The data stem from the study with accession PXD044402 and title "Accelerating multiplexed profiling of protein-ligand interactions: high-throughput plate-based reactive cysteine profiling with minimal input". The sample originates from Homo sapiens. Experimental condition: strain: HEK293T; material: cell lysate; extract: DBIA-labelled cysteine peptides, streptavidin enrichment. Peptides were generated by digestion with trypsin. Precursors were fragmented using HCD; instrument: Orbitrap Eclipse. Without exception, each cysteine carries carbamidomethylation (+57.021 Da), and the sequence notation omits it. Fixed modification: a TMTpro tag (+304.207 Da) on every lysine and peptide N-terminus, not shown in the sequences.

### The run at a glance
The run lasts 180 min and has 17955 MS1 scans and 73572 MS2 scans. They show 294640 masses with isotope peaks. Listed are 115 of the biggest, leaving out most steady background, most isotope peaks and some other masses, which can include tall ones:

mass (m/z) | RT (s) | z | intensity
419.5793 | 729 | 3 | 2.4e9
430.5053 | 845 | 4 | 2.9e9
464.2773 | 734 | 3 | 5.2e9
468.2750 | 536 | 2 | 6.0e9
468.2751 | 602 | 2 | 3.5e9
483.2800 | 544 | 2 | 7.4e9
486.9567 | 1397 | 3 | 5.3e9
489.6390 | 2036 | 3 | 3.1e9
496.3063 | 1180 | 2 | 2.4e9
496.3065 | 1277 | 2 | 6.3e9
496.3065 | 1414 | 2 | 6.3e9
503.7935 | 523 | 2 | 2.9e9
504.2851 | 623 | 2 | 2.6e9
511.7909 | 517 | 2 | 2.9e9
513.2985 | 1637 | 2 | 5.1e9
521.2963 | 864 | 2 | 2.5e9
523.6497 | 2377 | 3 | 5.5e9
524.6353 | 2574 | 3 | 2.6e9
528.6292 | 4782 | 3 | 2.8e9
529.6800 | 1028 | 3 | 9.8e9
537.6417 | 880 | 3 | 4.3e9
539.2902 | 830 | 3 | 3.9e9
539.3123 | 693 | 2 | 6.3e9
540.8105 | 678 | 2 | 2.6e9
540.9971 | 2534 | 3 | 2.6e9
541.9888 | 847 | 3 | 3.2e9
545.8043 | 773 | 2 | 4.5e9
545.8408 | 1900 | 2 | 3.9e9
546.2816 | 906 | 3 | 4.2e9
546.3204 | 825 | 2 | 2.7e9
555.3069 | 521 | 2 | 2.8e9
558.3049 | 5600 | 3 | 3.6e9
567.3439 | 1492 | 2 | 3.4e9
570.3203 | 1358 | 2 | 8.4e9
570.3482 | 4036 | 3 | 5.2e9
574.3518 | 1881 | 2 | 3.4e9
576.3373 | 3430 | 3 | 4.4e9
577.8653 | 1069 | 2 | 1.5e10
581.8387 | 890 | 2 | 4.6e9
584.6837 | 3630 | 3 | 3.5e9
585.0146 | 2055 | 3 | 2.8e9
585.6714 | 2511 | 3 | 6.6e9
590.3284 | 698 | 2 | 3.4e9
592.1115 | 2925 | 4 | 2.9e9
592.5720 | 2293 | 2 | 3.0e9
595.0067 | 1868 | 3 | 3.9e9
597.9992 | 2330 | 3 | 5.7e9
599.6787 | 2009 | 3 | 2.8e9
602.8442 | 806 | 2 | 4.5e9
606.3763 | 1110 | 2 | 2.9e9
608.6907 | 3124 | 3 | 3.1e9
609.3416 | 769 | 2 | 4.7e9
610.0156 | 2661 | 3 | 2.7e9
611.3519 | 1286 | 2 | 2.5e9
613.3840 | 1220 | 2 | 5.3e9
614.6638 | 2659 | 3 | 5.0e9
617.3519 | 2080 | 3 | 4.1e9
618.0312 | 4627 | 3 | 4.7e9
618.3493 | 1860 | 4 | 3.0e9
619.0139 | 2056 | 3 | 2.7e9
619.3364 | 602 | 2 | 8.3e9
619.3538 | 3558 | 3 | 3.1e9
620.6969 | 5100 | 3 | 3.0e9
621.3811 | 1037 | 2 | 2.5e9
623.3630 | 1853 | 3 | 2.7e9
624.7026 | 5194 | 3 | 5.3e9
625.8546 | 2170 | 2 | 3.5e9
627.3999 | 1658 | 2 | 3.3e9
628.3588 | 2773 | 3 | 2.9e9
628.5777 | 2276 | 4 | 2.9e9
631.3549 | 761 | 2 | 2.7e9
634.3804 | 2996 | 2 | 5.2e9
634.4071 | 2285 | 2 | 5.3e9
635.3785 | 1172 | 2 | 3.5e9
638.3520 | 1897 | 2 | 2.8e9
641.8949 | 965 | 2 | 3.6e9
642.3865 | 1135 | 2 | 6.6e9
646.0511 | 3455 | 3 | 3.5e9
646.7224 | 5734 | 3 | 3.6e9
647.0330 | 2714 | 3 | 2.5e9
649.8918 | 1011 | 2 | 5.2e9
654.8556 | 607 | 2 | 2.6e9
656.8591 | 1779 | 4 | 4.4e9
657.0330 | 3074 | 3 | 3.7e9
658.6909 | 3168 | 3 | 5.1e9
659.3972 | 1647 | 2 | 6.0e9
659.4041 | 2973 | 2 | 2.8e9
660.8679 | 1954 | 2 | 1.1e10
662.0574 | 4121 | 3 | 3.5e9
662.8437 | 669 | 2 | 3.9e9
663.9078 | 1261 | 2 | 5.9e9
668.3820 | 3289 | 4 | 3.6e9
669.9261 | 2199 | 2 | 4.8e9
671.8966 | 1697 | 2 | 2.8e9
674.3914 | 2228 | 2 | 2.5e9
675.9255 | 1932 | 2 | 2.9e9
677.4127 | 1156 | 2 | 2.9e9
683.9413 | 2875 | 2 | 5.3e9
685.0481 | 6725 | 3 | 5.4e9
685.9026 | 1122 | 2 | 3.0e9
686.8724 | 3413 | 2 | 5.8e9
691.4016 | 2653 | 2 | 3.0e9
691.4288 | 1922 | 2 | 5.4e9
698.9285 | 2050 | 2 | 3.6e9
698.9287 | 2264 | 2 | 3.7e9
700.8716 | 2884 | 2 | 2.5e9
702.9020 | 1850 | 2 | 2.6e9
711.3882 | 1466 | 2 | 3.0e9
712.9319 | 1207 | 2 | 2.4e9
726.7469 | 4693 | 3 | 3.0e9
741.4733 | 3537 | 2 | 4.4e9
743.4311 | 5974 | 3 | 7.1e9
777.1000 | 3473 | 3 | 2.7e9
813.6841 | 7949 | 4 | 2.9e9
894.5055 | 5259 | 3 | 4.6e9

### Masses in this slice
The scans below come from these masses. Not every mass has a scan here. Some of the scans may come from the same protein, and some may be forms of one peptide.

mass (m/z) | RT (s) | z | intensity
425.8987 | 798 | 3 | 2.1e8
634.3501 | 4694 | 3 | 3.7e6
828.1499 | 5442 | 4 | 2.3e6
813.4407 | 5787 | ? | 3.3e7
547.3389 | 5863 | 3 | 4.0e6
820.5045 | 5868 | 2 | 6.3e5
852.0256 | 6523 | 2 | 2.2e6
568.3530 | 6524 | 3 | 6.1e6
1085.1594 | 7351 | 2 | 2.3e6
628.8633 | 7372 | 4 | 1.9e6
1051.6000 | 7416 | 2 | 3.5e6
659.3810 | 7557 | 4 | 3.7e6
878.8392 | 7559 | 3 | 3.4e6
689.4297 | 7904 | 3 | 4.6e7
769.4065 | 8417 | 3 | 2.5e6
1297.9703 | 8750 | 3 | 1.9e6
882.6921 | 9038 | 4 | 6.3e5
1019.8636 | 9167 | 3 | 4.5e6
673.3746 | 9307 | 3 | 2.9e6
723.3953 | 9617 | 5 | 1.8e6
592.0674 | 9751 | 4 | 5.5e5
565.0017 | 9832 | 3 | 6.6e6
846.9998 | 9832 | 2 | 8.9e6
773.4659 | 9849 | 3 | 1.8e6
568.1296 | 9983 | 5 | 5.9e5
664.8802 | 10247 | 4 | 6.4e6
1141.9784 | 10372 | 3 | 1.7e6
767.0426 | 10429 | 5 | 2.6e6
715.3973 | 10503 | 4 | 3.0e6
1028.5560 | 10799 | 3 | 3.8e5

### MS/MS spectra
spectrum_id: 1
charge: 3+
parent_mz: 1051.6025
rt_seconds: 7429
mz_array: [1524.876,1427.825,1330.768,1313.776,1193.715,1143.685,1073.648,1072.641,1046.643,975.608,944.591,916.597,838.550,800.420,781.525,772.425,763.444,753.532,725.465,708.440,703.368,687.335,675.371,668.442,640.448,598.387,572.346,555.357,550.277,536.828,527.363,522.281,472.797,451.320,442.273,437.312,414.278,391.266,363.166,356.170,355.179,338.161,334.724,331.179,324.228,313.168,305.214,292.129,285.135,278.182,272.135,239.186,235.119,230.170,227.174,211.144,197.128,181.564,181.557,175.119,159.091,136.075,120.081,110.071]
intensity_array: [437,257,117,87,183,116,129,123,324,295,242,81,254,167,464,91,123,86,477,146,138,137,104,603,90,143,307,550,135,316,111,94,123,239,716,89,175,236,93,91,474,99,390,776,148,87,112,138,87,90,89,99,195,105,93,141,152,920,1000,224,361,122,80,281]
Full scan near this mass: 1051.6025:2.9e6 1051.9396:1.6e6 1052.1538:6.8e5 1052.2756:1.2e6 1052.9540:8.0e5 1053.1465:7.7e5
Call: HLLLYQALGWQPPHFAHLPLLLNR selected as M+1 [65%] or HLLLYQALGWQ(deam)PPHFAHLPLLLNR [30%]
The extra dalton could be deamidation or an isotope peak.
Fragment matches (top candidate):
442.273  b1
668.442  b3
555.357  b2
725.465  y6
781.525  b4
1524.876  y13
334.724  b3 2+
159.091  imm W
1046.643  y9
536.828  b6 2+
572.346  b7 2+
975.608  y8
110.071  imm H
1427.825  y12
838.550  y7
944.591  b5
391.266  b4 2+
175.119  y1
235.119  internal PH
1193.715  y10
414.278  a1
324.228  internal LPL
708.440  y6-NH3
211.144  internal LP
292.129  internal YQ
703.368  internal PHFAHL
687.335  internal PPHFAH
550.277  internal PPHFA
1073.648  b6 iso1
1072.641  b6
472.797  b5 2+
136.075  imm Y
1330.768  y11
1143.685  b7
305.214  cleaved tag
527.363  a2
227.174  internal LL
363.166  internal YQA
356.170  internal HFA
640.448  a3
278.182  b2 2+
437.312  internal LPLL
272.135  y2-NH3
285.135  internal HF
753.532  a4
916.597  a5
120.081  imm F

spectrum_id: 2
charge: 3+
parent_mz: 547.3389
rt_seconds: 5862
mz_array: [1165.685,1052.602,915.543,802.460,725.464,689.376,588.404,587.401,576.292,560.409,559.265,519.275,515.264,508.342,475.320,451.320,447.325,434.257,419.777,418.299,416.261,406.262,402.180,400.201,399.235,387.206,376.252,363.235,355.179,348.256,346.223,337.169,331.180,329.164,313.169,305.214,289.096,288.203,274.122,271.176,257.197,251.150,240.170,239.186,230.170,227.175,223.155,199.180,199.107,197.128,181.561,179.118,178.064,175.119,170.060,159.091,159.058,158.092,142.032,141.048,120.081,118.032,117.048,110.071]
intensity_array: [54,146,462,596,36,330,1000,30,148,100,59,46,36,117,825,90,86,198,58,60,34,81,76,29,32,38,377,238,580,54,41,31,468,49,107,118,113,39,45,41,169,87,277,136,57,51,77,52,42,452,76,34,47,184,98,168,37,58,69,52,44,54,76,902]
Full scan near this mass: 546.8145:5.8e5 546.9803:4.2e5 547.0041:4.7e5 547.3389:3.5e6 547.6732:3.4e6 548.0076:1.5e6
Call: AVIHLLLCQLR [99%]
Fragment matches:
588.404  b3
110.071  imm H
475.320  b2
802.460  y6
915.543  y7
376.252  b1
689.376  y5
363.235  b4 2+
175.119  y1
576.292  y4
1052.602  y8
305.214  cleaved tag
289.096  internal CQ
560.409  a3
251.150  internal IH
447.325  a2
223.155  internal IH-CO
402.180  internal LCQ
559.265  y4-NH3
158.092  y1-NH3
419.777  b5 2+
1165.685  y9
348.256  a1
199.180  internal LL-CO
227.175  internal LL
274.122  internal LC
271.176  y2-NH3
288.203  y2
387.206  internal LLC
515.264  internal LLCQ
725.464  b4
416.261  y3
399.235  y3-NH3

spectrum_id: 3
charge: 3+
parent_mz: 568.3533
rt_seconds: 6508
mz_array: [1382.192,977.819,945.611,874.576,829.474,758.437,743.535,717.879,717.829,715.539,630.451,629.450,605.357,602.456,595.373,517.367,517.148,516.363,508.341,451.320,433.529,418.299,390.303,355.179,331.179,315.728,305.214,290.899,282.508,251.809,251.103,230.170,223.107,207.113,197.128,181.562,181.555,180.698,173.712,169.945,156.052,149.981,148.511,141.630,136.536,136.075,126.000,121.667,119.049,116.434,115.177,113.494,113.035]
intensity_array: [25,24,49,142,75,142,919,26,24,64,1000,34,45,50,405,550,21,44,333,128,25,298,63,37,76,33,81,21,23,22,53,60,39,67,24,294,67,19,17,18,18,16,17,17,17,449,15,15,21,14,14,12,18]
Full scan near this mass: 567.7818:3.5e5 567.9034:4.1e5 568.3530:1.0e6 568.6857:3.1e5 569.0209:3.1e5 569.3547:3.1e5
Call: IVLLMAYSGK [99%]
Fragment matches:
630.451  b3
743.535  b4
517.367  b2
136.075  imm Y
595.373  y3
508.341  y2
418.299  b1
758.437  y4
874.576  b5
451.320  y1
305.214  cleaved tag
829.474  y5
715.539  a4
390.303  a1
251.103  internal YS
602.456  a3
945.611  b6
223.107  internal YS-CO

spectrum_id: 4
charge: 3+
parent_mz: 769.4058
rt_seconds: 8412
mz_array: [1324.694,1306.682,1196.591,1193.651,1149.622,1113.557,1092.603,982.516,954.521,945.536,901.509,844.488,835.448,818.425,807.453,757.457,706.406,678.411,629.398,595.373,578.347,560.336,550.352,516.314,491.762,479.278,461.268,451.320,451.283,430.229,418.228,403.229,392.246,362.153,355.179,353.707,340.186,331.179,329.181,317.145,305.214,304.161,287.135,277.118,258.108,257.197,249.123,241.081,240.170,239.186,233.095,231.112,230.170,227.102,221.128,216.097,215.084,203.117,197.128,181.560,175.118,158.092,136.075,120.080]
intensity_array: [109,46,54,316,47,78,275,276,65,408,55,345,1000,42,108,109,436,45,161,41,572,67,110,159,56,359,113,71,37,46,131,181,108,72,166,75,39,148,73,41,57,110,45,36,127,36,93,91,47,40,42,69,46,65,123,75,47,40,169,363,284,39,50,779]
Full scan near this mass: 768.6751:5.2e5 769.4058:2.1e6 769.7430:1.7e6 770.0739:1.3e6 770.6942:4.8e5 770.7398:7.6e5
Call: SSVQEFMTFTSQLIVER [99%]
Fragment matches:
835.448  b5
120.080  imm F
578.347  b3
706.406  b4
945.536  y8
479.278  b2
844.488  y7
1193.651  y10
175.118  y1
982.516  b6
1092.603  y9
403.229  y3
629.398  y5
516.314  y4
258.108  internal QE
221.128  internal TF-CO
461.268  b2-H2O
304.161  y2
550.352  a3
1324.694  y11
757.457  y6
807.453  a5
392.246  b1
249.123  internal TF
1113.557  b7
216.097  internal SQ
329.181  internal SQL
231.112  internal TF-H2O
560.336  b3-H2O
954.521  a6
305.214  cleaved tag
1196.591  b8-H2O
215.084  internal MT-H2O
430.229  internal TSQL
1306.682  y11-H2O
678.411  a4
287.135  y2-NH3
818.425  b5-NH3
233.095  internal MT
317.145  internal TSQ
158.092  y1-NH3
451.283  a2
277.118  internal EF

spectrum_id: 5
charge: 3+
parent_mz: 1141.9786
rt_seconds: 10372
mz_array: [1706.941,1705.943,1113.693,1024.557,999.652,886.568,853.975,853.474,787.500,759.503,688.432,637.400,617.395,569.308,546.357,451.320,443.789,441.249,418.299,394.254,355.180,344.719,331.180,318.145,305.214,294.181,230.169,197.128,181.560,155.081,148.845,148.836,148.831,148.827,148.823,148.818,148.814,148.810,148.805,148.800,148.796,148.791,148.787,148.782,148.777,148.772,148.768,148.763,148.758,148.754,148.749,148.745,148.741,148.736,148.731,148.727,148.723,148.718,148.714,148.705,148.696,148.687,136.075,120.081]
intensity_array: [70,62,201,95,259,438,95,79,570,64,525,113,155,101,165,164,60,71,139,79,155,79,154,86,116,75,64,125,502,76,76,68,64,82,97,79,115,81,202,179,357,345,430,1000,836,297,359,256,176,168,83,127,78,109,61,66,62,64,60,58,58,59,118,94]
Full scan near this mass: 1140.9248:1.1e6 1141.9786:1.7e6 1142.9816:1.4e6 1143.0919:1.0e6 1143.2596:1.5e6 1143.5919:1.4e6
Call: LQAAVVLNPGYSSIPPVFQLCLNWK selected as M+1 [99%]
Fragment matches:
787.500  b5
688.432  b4
886.568  b6
999.652  b7
1113.693  b8
546.357  b2
451.320  y1
617.395  b3
418.299  b1
136.075  imm Y
305.214  cleaved tag
637.400  y2
569.308  internal PPVFQ
1024.557  y5
853.975  y11 2+ iso1
120.081  imm F
318.145  internal PGY
853.474  y11 2+
294.181  internal PPV
441.249  internal PPVF
1706.941  y11 iso1
759.503  a5
1705.943  y11

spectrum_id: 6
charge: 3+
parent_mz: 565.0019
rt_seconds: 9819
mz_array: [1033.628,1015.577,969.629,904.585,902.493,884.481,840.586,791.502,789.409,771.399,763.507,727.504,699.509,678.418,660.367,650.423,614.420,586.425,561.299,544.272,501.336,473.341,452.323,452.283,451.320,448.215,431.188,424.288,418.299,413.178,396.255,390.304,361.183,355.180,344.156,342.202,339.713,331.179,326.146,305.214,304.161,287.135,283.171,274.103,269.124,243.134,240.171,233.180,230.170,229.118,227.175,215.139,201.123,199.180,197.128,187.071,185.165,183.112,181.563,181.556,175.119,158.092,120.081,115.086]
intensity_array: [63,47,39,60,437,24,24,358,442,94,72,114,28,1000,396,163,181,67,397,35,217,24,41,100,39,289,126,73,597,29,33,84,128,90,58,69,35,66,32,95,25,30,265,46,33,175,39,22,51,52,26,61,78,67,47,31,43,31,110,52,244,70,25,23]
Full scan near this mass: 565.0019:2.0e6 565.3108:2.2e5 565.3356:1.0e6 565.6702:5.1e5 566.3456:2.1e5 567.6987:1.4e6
Call: LM(ox)LLLEVISGER [99%]
Fragment matches:
678.418  b3
418.299  b1
789.409  y7
902.493  y8
561.299  y5
660.367  y6
791.502  b4
448.215  y4
175.119  y1
501.336  b2-CH4SO
614.420  b3-CH4SO
243.134  internal LE
650.423  a3
361.183  y3
431.188  y4-NH3
727.504  b4-CH4SO
305.214  cleaved tag
771.399  y7-H2O
390.304  a1
201.123  internal IS
763.507  a4
158.092  y1-NH3
342.202  internal LEV
199.180  internal LL-CO
1033.628  b6
215.139  internal LE-CO
904.585  b5
344.156  y3-NH3
229.118  internal EV
1015.577  y9
274.103  internal SGE
969.629  b6-CH4SO
544.272  y5-NH3
183.112  internal IS-H2O
187.071  internal GE
287.135  y2-NH3
227.175  internal LL
304.161  y2
884.481  y8-H2O
840.586  b5-CH4SO

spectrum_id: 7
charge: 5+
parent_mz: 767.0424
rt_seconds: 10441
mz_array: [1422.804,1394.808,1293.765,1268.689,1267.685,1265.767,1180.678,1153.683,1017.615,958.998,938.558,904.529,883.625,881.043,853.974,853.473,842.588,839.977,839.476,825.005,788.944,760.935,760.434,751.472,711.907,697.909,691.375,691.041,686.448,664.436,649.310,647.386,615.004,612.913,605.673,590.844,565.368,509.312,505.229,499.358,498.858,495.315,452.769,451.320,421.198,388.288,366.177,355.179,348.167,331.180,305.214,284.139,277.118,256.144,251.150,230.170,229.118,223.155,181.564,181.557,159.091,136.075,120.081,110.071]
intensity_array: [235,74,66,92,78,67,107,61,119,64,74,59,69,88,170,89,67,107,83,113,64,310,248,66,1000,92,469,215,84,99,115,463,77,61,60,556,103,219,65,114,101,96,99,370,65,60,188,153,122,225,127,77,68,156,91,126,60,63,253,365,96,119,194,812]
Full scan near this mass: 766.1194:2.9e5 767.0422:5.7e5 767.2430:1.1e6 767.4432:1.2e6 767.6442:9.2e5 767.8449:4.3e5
Call: RPGAFAIYLEPWHLDIFEFLDLKK [99%]
Fragment matches:
711.907  b10 2+
110.071  imm H
590.844  b8 2+
691.375  b15 3+ iso1
647.386  b9 2+
451.320  y1
760.935  b11 2+ iso1
760.434  b11 2+
1422.804  b10
509.312  b7 2+
691.041  b15 3+
120.081  imm F
366.177  internal HLD
853.974  b12 2+ iso1
256.144  internal PW-CO
305.214  cleaved tag
1017.615  b7
136.075  imm Y
649.310  internal PWHLD
499.358  y3 2+ iso1
1180.678  b8
498.858  y3 2+
452.769  b6 2+
159.091  imm W
251.150  internal HL
853.473  b12 2+
881.043  y9 2+
686.448  y6 2+
284.139  internal PW
615.004  b13 3+
1394.808  a10
938.558  y10 2+
883.625  y2
277.118  internal FE
1265.767  a9
1293.765  b9
421.198  internal PWH
505.229  internal DIFE
223.155  internal HL-CO
612.913  y5 2+
229.118  internal LD
904.529  b6

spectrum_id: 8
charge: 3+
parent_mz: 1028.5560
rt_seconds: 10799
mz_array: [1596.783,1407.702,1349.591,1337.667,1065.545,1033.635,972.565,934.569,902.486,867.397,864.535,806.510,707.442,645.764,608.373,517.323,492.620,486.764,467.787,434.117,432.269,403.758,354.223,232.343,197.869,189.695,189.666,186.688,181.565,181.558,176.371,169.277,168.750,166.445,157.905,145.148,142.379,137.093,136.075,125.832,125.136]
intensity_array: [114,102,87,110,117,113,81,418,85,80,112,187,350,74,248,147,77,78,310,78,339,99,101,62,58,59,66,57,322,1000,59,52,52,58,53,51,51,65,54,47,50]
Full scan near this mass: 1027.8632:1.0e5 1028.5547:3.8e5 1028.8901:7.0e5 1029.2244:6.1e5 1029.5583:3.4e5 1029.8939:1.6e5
Call: GVFVVGAVEQVVTSAAEAYQVLSGGWR [90%]
Fragment matches:
934.569  b7
707.442  b4
608.373  b3
806.510  b5
1065.545  y9
1033.635  b8
1407.702  y13
902.486  y8
136.075  imm Y

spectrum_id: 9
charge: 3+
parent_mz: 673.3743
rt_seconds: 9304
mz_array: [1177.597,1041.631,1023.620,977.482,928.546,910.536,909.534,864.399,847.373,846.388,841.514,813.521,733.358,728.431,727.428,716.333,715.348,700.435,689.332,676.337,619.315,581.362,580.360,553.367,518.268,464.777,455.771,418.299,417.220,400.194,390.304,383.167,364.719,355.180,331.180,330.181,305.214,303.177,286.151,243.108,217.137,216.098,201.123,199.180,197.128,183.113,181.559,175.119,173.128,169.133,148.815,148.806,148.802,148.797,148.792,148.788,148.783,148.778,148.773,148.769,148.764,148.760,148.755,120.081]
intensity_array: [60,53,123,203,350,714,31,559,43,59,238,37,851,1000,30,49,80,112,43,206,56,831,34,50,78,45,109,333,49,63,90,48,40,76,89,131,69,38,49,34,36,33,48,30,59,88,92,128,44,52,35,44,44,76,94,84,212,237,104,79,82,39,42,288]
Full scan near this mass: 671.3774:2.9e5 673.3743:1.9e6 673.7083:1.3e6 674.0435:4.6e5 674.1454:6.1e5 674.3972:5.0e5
Call: LYFISLLMGGTTNQR [99%]
Fragment matches:
728.431  b3
733.358  y7
581.362  b2
910.536  b5-H2O
864.399  y8
928.546  b5
418.299  b1
120.081  imm F
841.514  b4
676.337  y6
977.482  y9
175.119  y1
1023.620  b6-H2O
700.435  a3
390.304  a1
183.113  internal IS-H2O
715.348  y7-H2O
518.268  y4
305.214  cleaved tag
400.194  y3-NH3
1177.597  y11
846.388  y8-H2O
619.315  y5
1041.631  b6
553.367  a2
286.151  y2-NH3
716.333  y7-NH3
417.220  y3
201.123  internal IS
173.128  internal IS-CO
847.373  y8-NH3
303.177  y2
813.521  a4
243.108  internal NQ
216.098  internal TN

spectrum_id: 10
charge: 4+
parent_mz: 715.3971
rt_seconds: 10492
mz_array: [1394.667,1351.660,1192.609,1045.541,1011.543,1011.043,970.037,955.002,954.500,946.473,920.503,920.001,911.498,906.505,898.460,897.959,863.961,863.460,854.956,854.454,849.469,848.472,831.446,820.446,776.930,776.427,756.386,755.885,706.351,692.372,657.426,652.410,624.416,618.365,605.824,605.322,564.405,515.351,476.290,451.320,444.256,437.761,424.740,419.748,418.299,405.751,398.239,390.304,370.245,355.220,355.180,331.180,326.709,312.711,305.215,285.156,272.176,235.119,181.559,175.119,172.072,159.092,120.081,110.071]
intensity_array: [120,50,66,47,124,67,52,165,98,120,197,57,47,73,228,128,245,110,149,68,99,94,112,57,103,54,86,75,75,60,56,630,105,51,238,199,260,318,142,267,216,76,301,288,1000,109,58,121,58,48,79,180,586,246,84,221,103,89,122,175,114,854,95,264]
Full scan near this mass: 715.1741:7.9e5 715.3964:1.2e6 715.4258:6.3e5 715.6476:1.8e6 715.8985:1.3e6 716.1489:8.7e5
Call: LPHWLLGNLVSDFVDTFRPTAR [99%]
Fragment matches:
418.299  b1
159.092  imm W
652.410  b3
326.709  b3 2+
515.351  b2
424.740  y7 2+
419.748  b4 2+
110.071  imm H
605.824  y10 2+ iso1
898.460  y16 2+ iso1
285.156  internal LGN
444.256  y4
605.322  y10 2+
175.119  y1
955.002  y17 2+ iso1
476.290  b5 2+
897.959  y16 2+
1011.543  y18 2+ iso1
390.304  a1
1394.667  y12-NH3
946.473  y8-NH3
172.072  internal GN
831.446  y7-NH3
624.416  a3
849.469  y7 iso1
954.500  y17 2+
120.081  imm F
848.472  y7
235.119  internal PH
756.386  y13 2+ iso1
305.215  cleaved tag
755.885  y13 2+
706.351  y12 2+
1011.043  y18 2+
1192.609  y10-NH3
398.239  internal LLGN
618.365  b8 2+
1045.541  y9-NH3

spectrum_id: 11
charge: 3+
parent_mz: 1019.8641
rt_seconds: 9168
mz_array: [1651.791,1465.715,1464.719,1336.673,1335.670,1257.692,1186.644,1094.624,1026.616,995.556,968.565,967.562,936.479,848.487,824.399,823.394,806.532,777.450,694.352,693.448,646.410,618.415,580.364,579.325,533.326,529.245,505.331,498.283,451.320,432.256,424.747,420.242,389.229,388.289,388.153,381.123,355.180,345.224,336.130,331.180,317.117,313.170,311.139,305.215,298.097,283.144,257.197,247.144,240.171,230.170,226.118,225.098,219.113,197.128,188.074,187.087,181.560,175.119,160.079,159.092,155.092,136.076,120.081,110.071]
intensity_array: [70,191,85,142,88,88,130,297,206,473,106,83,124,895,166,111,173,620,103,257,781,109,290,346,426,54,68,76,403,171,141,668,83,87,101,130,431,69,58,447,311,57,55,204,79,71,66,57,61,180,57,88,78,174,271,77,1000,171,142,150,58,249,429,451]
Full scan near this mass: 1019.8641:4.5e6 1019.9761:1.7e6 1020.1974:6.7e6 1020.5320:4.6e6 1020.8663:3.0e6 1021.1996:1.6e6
Call: DLLMAFVYFDQSHCGYLLEK [99%]
Fragment matches:
848.487  b5
646.410  b3
420.242  b1
777.450  b4
995.556  b6
110.071  imm H
120.081  imm F
533.326  b2
451.320  y1
1094.624  b7
580.364  y2
693.448  y3
136.076  imm Y
1026.616  y6
305.215  cleaved tag
806.532  y4
1186.644  y7
381.123  internal CGY
936.479  b13 2+
618.415  a3
1257.692  b8
225.098  internal SH
967.562  a6
298.097  internal HC
219.113  internal AF
283.144  internal YF-CO
505.331  a2
247.144  internal FV
311.139  internal YF

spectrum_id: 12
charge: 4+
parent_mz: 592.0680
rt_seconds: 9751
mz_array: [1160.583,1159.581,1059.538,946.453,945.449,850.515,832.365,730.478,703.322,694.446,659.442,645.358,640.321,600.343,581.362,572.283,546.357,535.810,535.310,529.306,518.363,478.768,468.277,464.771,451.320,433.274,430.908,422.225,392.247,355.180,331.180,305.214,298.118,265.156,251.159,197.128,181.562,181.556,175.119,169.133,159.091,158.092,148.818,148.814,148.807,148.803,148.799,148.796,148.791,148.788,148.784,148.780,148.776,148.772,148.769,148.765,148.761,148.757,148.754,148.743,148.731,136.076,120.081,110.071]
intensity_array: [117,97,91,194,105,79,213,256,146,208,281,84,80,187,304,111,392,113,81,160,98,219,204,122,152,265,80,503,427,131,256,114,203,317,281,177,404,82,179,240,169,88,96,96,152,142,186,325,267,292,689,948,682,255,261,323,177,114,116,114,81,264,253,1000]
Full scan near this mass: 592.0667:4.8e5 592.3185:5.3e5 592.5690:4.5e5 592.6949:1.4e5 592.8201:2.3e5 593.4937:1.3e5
Call: SHAWGILHTLLEMFSYR [99%]
Fragment matches:
110.071  imm H
422.225  b5 2+
392.247  b1
265.156  b2 2+
136.076  imm Y
120.081  imm F
478.768  b6 2+
832.365  y6
600.343  b3
175.119  y1
159.091  imm W
529.306  b2
703.322  y5
1160.583  y9 iso1
305.214  cleaved tag
572.283  y4
945.449  y7
1159.581  y9
158.092  y1-NH3
645.358  b9-H2O 2+
535.310  b7 2+

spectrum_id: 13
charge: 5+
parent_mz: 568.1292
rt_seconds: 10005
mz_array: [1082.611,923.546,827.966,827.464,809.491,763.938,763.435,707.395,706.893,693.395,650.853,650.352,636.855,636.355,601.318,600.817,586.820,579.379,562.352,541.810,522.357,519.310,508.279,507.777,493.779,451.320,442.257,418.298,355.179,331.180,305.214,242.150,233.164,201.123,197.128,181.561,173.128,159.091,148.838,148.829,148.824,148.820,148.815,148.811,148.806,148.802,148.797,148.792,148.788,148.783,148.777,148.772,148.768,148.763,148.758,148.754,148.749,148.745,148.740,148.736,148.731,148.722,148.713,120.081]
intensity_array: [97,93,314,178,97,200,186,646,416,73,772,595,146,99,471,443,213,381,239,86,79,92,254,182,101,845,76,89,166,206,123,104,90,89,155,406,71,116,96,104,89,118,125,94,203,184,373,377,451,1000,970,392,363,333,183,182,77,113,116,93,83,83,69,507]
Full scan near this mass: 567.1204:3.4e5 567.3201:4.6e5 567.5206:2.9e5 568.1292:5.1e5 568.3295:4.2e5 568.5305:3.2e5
Call: GRDHLMWVLLQFISGSIQK [99%]
Fragment matches:
451.320  y1
650.853  b8 2+ iso1
707.395  b9 2+ iso1
650.352  b8 2+
120.081  imm F
601.318  b7 2+ iso1
600.817  b7 2+
706.893  b9 2+
579.379  y2
827.966  b11 2+ iso1
562.352  y2-NH3
763.938  b10 2+ iso1
763.435  b10 2+
507.777  b6 2+
827.464  b11 2+
305.214  cleaved tag
159.091  imm W
923.546  y6
442.257  b5 2+

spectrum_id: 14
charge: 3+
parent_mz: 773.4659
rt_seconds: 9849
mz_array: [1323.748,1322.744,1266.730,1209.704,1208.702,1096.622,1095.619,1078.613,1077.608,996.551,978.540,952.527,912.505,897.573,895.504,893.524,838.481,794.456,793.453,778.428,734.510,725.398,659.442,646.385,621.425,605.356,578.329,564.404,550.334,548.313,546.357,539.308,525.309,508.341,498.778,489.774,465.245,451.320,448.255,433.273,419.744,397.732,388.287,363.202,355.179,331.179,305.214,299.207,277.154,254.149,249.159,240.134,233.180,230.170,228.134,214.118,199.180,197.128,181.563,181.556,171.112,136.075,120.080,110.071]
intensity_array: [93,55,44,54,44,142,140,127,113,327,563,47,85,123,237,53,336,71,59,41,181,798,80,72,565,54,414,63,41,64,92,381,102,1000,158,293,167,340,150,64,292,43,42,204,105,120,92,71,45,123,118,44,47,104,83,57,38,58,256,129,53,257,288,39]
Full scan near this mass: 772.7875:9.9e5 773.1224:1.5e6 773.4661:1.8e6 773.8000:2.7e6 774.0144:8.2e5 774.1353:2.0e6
Call: CIFLGTVLGGVYILGK [99%]
Fragment matches:
508.341  y2
725.398  b3
621.425  y3
978.540  b6-H2O
578.329  b2
451.320  y1
838.481  b4
996.551  b6
120.080  imm F
136.075  imm Y
895.504  b5
734.510  y4
465.245  b1
1096.622  b7 iso1
1095.619  b7
1078.613  b7-H2O iso1
897.573  y5
249.159  internal YI-CO
1077.608  b7-H2O
305.214  cleaved tag
228.134  internal LGG
214.118  internal GGV
1322.744  b10
1209.704  b8 iso1
171.112  internal LG
277.154  internal YI
1208.702  b8
550.334  a2

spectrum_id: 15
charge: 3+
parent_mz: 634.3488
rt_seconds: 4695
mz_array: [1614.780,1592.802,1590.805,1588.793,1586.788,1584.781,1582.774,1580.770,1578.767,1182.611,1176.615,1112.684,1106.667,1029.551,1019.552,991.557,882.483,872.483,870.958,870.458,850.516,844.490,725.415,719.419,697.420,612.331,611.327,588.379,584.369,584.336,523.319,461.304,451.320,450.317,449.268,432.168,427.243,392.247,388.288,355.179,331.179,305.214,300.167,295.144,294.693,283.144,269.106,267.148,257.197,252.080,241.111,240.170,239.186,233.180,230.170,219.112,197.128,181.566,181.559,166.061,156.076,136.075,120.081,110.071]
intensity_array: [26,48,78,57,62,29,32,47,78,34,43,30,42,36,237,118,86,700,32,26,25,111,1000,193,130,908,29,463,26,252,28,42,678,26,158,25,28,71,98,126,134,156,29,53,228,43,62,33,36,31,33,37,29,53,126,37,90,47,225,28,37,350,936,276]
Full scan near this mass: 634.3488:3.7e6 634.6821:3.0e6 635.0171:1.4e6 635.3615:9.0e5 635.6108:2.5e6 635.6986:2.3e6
Call: SGYIFFYMHK [99%]
Fragment matches:
725.415  b4
120.081  imm F
612.331  b3
872.483  b5
451.320  y1
588.379  y2
136.075  imm Y
110.071  imm H
584.336  a3
1019.552  b6
294.693  y2 2+
719.419  y3
449.268  b2
305.214  cleaved tag
697.420  a4
991.557  a6
844.490  a5
882.483  y4
392.247  b1
269.106  internal MH
295.144  internal FF
1176.615  y6
1029.551  y5
1182.611  b7
241.111  internal MH-CO
267.148  internal FF-CO
432.168  internal YMH

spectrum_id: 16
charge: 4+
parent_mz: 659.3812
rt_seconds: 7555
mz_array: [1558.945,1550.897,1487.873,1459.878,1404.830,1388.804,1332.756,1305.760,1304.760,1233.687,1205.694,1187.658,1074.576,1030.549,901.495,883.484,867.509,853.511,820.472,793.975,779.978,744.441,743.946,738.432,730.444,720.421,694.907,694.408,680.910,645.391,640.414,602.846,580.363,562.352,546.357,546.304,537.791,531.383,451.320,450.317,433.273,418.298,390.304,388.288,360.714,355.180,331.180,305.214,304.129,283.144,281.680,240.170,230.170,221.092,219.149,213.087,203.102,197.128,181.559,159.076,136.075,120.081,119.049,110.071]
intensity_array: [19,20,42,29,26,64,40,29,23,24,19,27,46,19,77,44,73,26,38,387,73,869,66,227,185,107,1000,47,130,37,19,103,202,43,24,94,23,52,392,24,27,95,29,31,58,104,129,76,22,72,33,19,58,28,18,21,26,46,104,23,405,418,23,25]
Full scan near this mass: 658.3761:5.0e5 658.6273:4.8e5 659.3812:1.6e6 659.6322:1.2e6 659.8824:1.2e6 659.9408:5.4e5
Call: IISSDRDLLAVVFYGTEK [99%]
Fragment matches:
694.907  b10 2+
744.441  b11 2+
120.081  imm F
136.075  imm Y
451.320  y1
793.975  b12 2+
738.432  y4
580.363  y2
720.421  y4-H2O
602.846  b8 2+
418.298  b1
546.304  b7 2+
901.495  y5
305.214  cleaved tag
867.509  b13 2+
1388.804  b10
360.714  y4-H2O 2+
531.383  b2
1074.576  b7-NH3
883.484  y5-H2O
562.352  y2-H2O
1487.873  b11
820.472  b5
281.680  y2-H2O 2+
1459.878  a11
390.304  a1
221.092  internal YG
1187.658  b8-NH3
537.791  b7-NH3 2+
159.076  internal GT
1030.549  y6-H2O

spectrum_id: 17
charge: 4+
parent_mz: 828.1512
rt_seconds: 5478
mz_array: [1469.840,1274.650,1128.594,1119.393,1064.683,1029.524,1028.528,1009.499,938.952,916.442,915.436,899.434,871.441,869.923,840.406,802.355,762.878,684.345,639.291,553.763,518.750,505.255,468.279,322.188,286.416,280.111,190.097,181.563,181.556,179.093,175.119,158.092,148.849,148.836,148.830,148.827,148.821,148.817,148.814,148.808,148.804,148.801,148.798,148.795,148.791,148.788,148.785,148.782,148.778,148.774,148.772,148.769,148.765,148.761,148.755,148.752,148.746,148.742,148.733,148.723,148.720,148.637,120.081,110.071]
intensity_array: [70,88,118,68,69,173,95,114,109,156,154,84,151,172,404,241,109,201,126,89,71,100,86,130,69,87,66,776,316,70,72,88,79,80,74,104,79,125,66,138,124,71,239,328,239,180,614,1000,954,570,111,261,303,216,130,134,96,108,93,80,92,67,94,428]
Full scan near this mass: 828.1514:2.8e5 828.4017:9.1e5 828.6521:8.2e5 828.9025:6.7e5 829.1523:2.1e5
Call: YQEDPAFRPDQSHCFVILYGMEFR [90%]
Fragment matches:
110.071  imm H
840.406  b4
802.355  y6
869.923  b12 2+
916.442  y7 iso1
915.436  y7
322.188  y2
639.291  y5
1028.528  y8
120.081  imm F
1274.650  y10
158.092  y1-NH3
468.279  b1
175.119  y1

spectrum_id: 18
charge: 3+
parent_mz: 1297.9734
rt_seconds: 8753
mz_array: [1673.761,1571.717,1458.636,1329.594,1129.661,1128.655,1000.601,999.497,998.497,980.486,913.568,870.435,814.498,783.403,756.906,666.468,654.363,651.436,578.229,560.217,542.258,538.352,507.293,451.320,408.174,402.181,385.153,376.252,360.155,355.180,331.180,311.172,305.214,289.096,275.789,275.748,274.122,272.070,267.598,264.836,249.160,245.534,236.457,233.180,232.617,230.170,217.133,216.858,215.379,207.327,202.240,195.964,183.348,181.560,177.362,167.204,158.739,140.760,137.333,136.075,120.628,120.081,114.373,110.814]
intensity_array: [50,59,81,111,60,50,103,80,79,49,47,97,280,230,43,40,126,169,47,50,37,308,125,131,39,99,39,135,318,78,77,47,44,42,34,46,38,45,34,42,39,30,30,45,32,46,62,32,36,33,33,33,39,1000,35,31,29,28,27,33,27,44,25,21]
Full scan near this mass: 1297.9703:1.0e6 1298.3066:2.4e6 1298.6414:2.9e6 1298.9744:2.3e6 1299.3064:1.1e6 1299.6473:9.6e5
Call: AMFESQSEDELTPFDMSIQCIQSVYISK [99%]
Fragment matches:
360.155  internal PFD
538.352  y2
814.498  y4
783.403  b4
651.436  y3
376.252  b1
451.320  y1
654.363  b3
507.293  b2
1329.594  b9
1000.601  y6
402.181  internal IQC
870.435  b5
1458.636  b10
999.497  b6 iso1
998.497  b6
1129.661  y7 iso1
1571.717  b11
1128.655  y7
980.486  b6-H2O
578.229  internal PFDMS
913.568  y5
120.081  imm F
305.214  cleaved tag
756.906  y10-NH3 2+
289.096  internal QC
274.122  internal CI
136.075  imm Y

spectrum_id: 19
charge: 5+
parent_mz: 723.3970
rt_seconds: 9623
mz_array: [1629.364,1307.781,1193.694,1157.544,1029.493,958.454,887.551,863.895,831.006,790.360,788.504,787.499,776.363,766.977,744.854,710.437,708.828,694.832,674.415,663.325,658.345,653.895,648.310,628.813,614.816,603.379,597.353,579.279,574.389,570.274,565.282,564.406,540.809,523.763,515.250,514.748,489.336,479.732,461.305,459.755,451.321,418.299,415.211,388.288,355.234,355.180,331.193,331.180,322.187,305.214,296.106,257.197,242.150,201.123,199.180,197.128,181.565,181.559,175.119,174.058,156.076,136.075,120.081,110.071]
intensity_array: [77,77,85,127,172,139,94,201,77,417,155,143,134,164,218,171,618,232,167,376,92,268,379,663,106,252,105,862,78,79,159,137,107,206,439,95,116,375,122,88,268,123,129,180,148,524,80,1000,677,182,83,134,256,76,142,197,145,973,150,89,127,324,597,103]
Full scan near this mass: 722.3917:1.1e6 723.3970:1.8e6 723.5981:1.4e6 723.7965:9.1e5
Call: SHEGNEAQVCYFIIQLLLLKPNDFR [99%]
Fragment matches:
579.279  b8 2+
322.187  y2
628.813  b9 2+
708.828  b10 2+
120.081  imm F
515.250  b7 2+
790.360  b11 2+
648.310  y5
479.732  b6 2+
136.075  imm Y
653.895  y8 2+
242.150  internal IQ
863.895  b12 2+
305.214  cleaved tag
1029.493  b7
710.437  y9 2+
766.977  y10 2+
175.119  y1
355.234  internal IIQ
958.454  b6
415.211  b5 2+
1157.544  b8
540.809  y6 2+
597.353  y7 2+
110.071  imm H
887.551  y12 2+
658.345  b3
1193.694  y7
570.274  b8-H2O 2+
831.006  y11 2+

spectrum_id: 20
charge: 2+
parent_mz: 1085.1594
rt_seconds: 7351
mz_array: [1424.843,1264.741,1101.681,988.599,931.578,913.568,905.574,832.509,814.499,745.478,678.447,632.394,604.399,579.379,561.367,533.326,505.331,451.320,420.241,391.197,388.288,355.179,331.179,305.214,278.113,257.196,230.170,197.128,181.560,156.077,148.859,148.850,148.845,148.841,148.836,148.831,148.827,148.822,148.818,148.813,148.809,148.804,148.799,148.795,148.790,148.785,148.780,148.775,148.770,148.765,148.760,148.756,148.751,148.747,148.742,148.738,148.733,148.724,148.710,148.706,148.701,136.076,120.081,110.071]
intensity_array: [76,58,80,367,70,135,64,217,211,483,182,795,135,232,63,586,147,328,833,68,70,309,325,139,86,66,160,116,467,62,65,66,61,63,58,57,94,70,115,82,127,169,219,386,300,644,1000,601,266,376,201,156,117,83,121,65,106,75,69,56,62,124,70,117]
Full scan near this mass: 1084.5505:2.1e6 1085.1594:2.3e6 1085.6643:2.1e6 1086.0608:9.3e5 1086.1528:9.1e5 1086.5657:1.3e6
Call: DIVISVGIYNLVQK [99%]
Fragment matches:
420.241  b1
632.394  b3
533.326  b2
745.478  b4
988.599  b7
451.320  y1
579.379  y2
832.509  b5
814.499  b5-H2O
678.447  y3
505.331  a2
305.214  cleaved tag
913.568  b6-H2O
604.399  a3
136.076  imm Y
1101.681  b8
1424.843  y10
931.578  b6
391.197  internal IYN
905.574  y5
561.367  y2-H2O
1264.741  b9

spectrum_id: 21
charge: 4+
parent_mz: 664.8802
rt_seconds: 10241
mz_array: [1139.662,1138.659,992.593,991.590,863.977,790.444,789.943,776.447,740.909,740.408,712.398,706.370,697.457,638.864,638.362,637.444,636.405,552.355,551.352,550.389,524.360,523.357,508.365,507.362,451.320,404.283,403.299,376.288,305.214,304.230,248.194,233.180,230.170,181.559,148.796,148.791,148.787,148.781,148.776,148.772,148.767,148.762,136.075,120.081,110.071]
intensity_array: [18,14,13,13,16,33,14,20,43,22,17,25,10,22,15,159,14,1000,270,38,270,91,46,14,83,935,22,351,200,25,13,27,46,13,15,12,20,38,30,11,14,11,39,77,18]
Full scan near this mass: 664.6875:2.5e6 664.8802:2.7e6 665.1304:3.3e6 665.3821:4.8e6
Call: LAFLNQFHFGVFYAFVK [90%]
Fragment matches:
305.214  cleaved tag
451.320  y1
120.081  imm F
136.075  imm Y
550.389  y2
638.864  b8 2+ iso1
740.408  b10 2+
110.071  imm H
1139.662  b7 iso1
638.362  b8 2+
1138.659  b7
789.943  b11 2+
636.405  b3
992.593  b6 iso1
991.590  b6
697.457  y3

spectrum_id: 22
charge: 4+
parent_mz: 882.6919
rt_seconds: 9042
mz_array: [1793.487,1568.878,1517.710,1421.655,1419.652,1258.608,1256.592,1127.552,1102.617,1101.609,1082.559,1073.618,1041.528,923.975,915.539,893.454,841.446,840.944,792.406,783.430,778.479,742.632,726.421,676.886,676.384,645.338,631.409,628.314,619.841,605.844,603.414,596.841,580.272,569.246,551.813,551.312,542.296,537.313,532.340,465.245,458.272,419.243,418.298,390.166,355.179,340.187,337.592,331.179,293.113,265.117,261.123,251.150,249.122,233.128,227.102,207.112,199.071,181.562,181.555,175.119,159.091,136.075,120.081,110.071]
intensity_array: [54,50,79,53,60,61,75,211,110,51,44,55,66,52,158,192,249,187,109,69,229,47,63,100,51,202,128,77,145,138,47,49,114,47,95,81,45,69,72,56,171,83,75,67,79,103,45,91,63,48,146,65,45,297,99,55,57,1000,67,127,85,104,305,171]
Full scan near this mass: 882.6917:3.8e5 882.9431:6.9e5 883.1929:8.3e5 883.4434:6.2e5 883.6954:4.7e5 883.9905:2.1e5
Call: LNVFHWHLVDDPSFPYESFTFPELMR [99%]
Fragment matches:
120.081  imm F
233.128  internal PY-CO
841.446  b11 2+ iso1
778.479  b4
1127.552  y9
645.338  y5
893.454  y7
840.944  b11 2+
110.071  imm H
458.272  b5 2+
915.539  b5
261.123  internal PY
619.841  b7 2+
631.409  b3
175.119  y1
792.406  y6
136.075  imm Y
340.187  internal PEL
227.102  internal PE
551.813  b6 2+ iso1
159.091  imm W
419.243  y3
551.312  b6 2+
628.314  y5-NH3
418.298  b1
1256.592  y10
532.340  b2
783.430  b10 2+
390.166  internal PYE
251.150  internal HL
293.113  internal YE
1419.652  y11
465.245  internal HLVD
1073.618  a6
923.975  b13-H2O 2+
1101.609  b6
676.384  b8 2+
265.117  internal YE-CO
603.414  a3
249.122  internal FT

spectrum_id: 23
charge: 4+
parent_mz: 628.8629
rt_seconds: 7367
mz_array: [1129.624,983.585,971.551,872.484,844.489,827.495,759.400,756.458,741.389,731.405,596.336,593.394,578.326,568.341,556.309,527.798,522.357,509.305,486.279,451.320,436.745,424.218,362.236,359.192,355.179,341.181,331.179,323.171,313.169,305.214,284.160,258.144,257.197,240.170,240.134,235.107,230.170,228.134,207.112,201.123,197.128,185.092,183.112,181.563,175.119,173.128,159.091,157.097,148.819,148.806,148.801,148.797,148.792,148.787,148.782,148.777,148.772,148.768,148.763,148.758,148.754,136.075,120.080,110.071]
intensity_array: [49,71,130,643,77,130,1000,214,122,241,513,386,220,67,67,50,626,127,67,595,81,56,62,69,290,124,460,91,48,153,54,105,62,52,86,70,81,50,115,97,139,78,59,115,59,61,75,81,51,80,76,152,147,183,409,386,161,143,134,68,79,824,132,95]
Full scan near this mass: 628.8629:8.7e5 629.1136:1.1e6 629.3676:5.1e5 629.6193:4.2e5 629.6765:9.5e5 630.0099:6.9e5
Call: GFSYLVTGVTTVGVAYAAK [99%]
Fragment matches:
759.400  b4
136.075  imm Y
872.484  b5
522.357  y2
451.320  y1
596.336  b3
593.394  y3
731.405  a4
578.326  b3-H2O
756.458  y4
305.214  cleaved tag
120.080  imm F
971.551  b6
827.495  y5
509.305  b2
741.389  b4-H2O
207.112  internal FS-CO
258.144  internal VTG
201.123  internal VT
240.134  internal VTG-H2O
157.097  internal GV
844.489  a5
983.585  y7
235.107  internal FS
359.192  internal TGVT
568.341  a3
362.236  b1
173.128  internal VT-CO
183.112  internal VT-H2O
228.134  internal GVA
1129.624  b8

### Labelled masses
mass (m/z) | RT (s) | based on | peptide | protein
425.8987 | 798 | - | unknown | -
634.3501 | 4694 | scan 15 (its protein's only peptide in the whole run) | SGYIFFYMHK | USP37 (rests on one peptide)
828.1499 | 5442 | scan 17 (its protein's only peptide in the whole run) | YQEDPAFRPDQSHCFVILYGMEFR | PLCG1 (rests on one peptide)
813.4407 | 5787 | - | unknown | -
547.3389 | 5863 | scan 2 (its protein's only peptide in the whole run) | AVIHLLLCQLR | POLR1A (rests on one peptide)
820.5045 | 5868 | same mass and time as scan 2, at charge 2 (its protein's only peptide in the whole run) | AVIHLLLCQLR | POLR1A (rests on one peptide)
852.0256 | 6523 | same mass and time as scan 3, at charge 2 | IVLLMAYSGK | PUS1
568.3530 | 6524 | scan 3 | IVLLMAYSGK | PUS1
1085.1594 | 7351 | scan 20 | DIVISVGIYNLVQK | XRCC6
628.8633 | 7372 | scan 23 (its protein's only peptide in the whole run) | GFSYLVTGVTTVGVAYAAK | UQCRFS1P1 (or a close relative) (rests on one peptide)
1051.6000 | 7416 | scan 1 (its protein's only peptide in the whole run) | HLLLYQALGWQPPHFAHLPLLLNR selected as M+1 (uncertain) | EARS2 (rests on one peptide)
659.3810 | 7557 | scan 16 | IISSDRDLLAVVFYGTEK | XRCC6
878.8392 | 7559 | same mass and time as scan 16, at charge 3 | IISSDRDLLAVVFYGTEK | XRCC6
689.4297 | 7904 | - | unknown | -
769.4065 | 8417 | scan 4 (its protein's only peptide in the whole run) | SSVQEFMTFTSQLIVER | YKT6 (rests on one peptide)
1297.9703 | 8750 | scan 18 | AMFESQSEDELTPFDMSIQCIQSVYISK | XRCC6
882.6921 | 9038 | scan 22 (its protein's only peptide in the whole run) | LNVFHWHLVDDPSFPYESFTFPELMR | HEXA (rests on one peptide)
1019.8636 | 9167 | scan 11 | DLLMAFVYFDQSHCGYLLEK | CCAR1
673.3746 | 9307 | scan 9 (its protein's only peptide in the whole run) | LYFISLLMGGTTNQR | RMND5A (rests on one peptide)
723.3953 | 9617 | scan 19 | SHEGNEAQVCYFIIQLLLLKPNDFR | MED23
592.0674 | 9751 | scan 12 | SHAWGILHTLLEMFSYR | MED23
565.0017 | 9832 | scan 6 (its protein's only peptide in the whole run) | LM(ox)LLLEVISGER | ACTN1 (or a close relative) (rests on one peptide)
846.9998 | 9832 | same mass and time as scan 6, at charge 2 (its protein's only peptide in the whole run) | LM(ox)LLLEVISGER | ACTN1 (or a close relative) (rests on one peptide)
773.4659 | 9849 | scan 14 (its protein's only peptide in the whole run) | CIFLGTVLGGVYILGK | PEX3 (rests on one peptide)
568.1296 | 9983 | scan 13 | GRDHLMWVLLQFISGSIQK | MED23
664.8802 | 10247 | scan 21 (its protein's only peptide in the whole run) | LAFLNQFHFGVFYAFVK | ATP6V0D1 (rests on one peptide)
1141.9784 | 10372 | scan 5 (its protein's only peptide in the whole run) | LQAAVVLNPGYSSIPPVFQLCLNWK selected as M+1 | THOC5 (rests on one peptide)
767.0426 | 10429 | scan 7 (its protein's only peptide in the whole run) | RPGAFAIYLEPWHLDIFEFLDLKK | RRM1 (rests on one peptide)
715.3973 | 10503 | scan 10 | LPHWLLGNLVSDFVDTFRPTAR | MED23
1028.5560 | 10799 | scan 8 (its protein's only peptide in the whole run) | GVFVVGAVEQVVTSAAEAYQVLSGGWR | KIF15 (rests on one peptide)

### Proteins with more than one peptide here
- Scans 10, 12, 13 and 19: 4 peptides of Mediator of RNA polymerase II transcription subunit 23 (MED23, Q9ULK4). These scans cover residues 196-217, 368-386, 595-611 and 873-897 of its 1368 residues.
- Scans 16, 18 and 20: 3 peptides of X-ray repair cross-complementing protein 6 (XRCC6, P12956). These scans cover residues 47-92 and 266-279 of its 609 residues.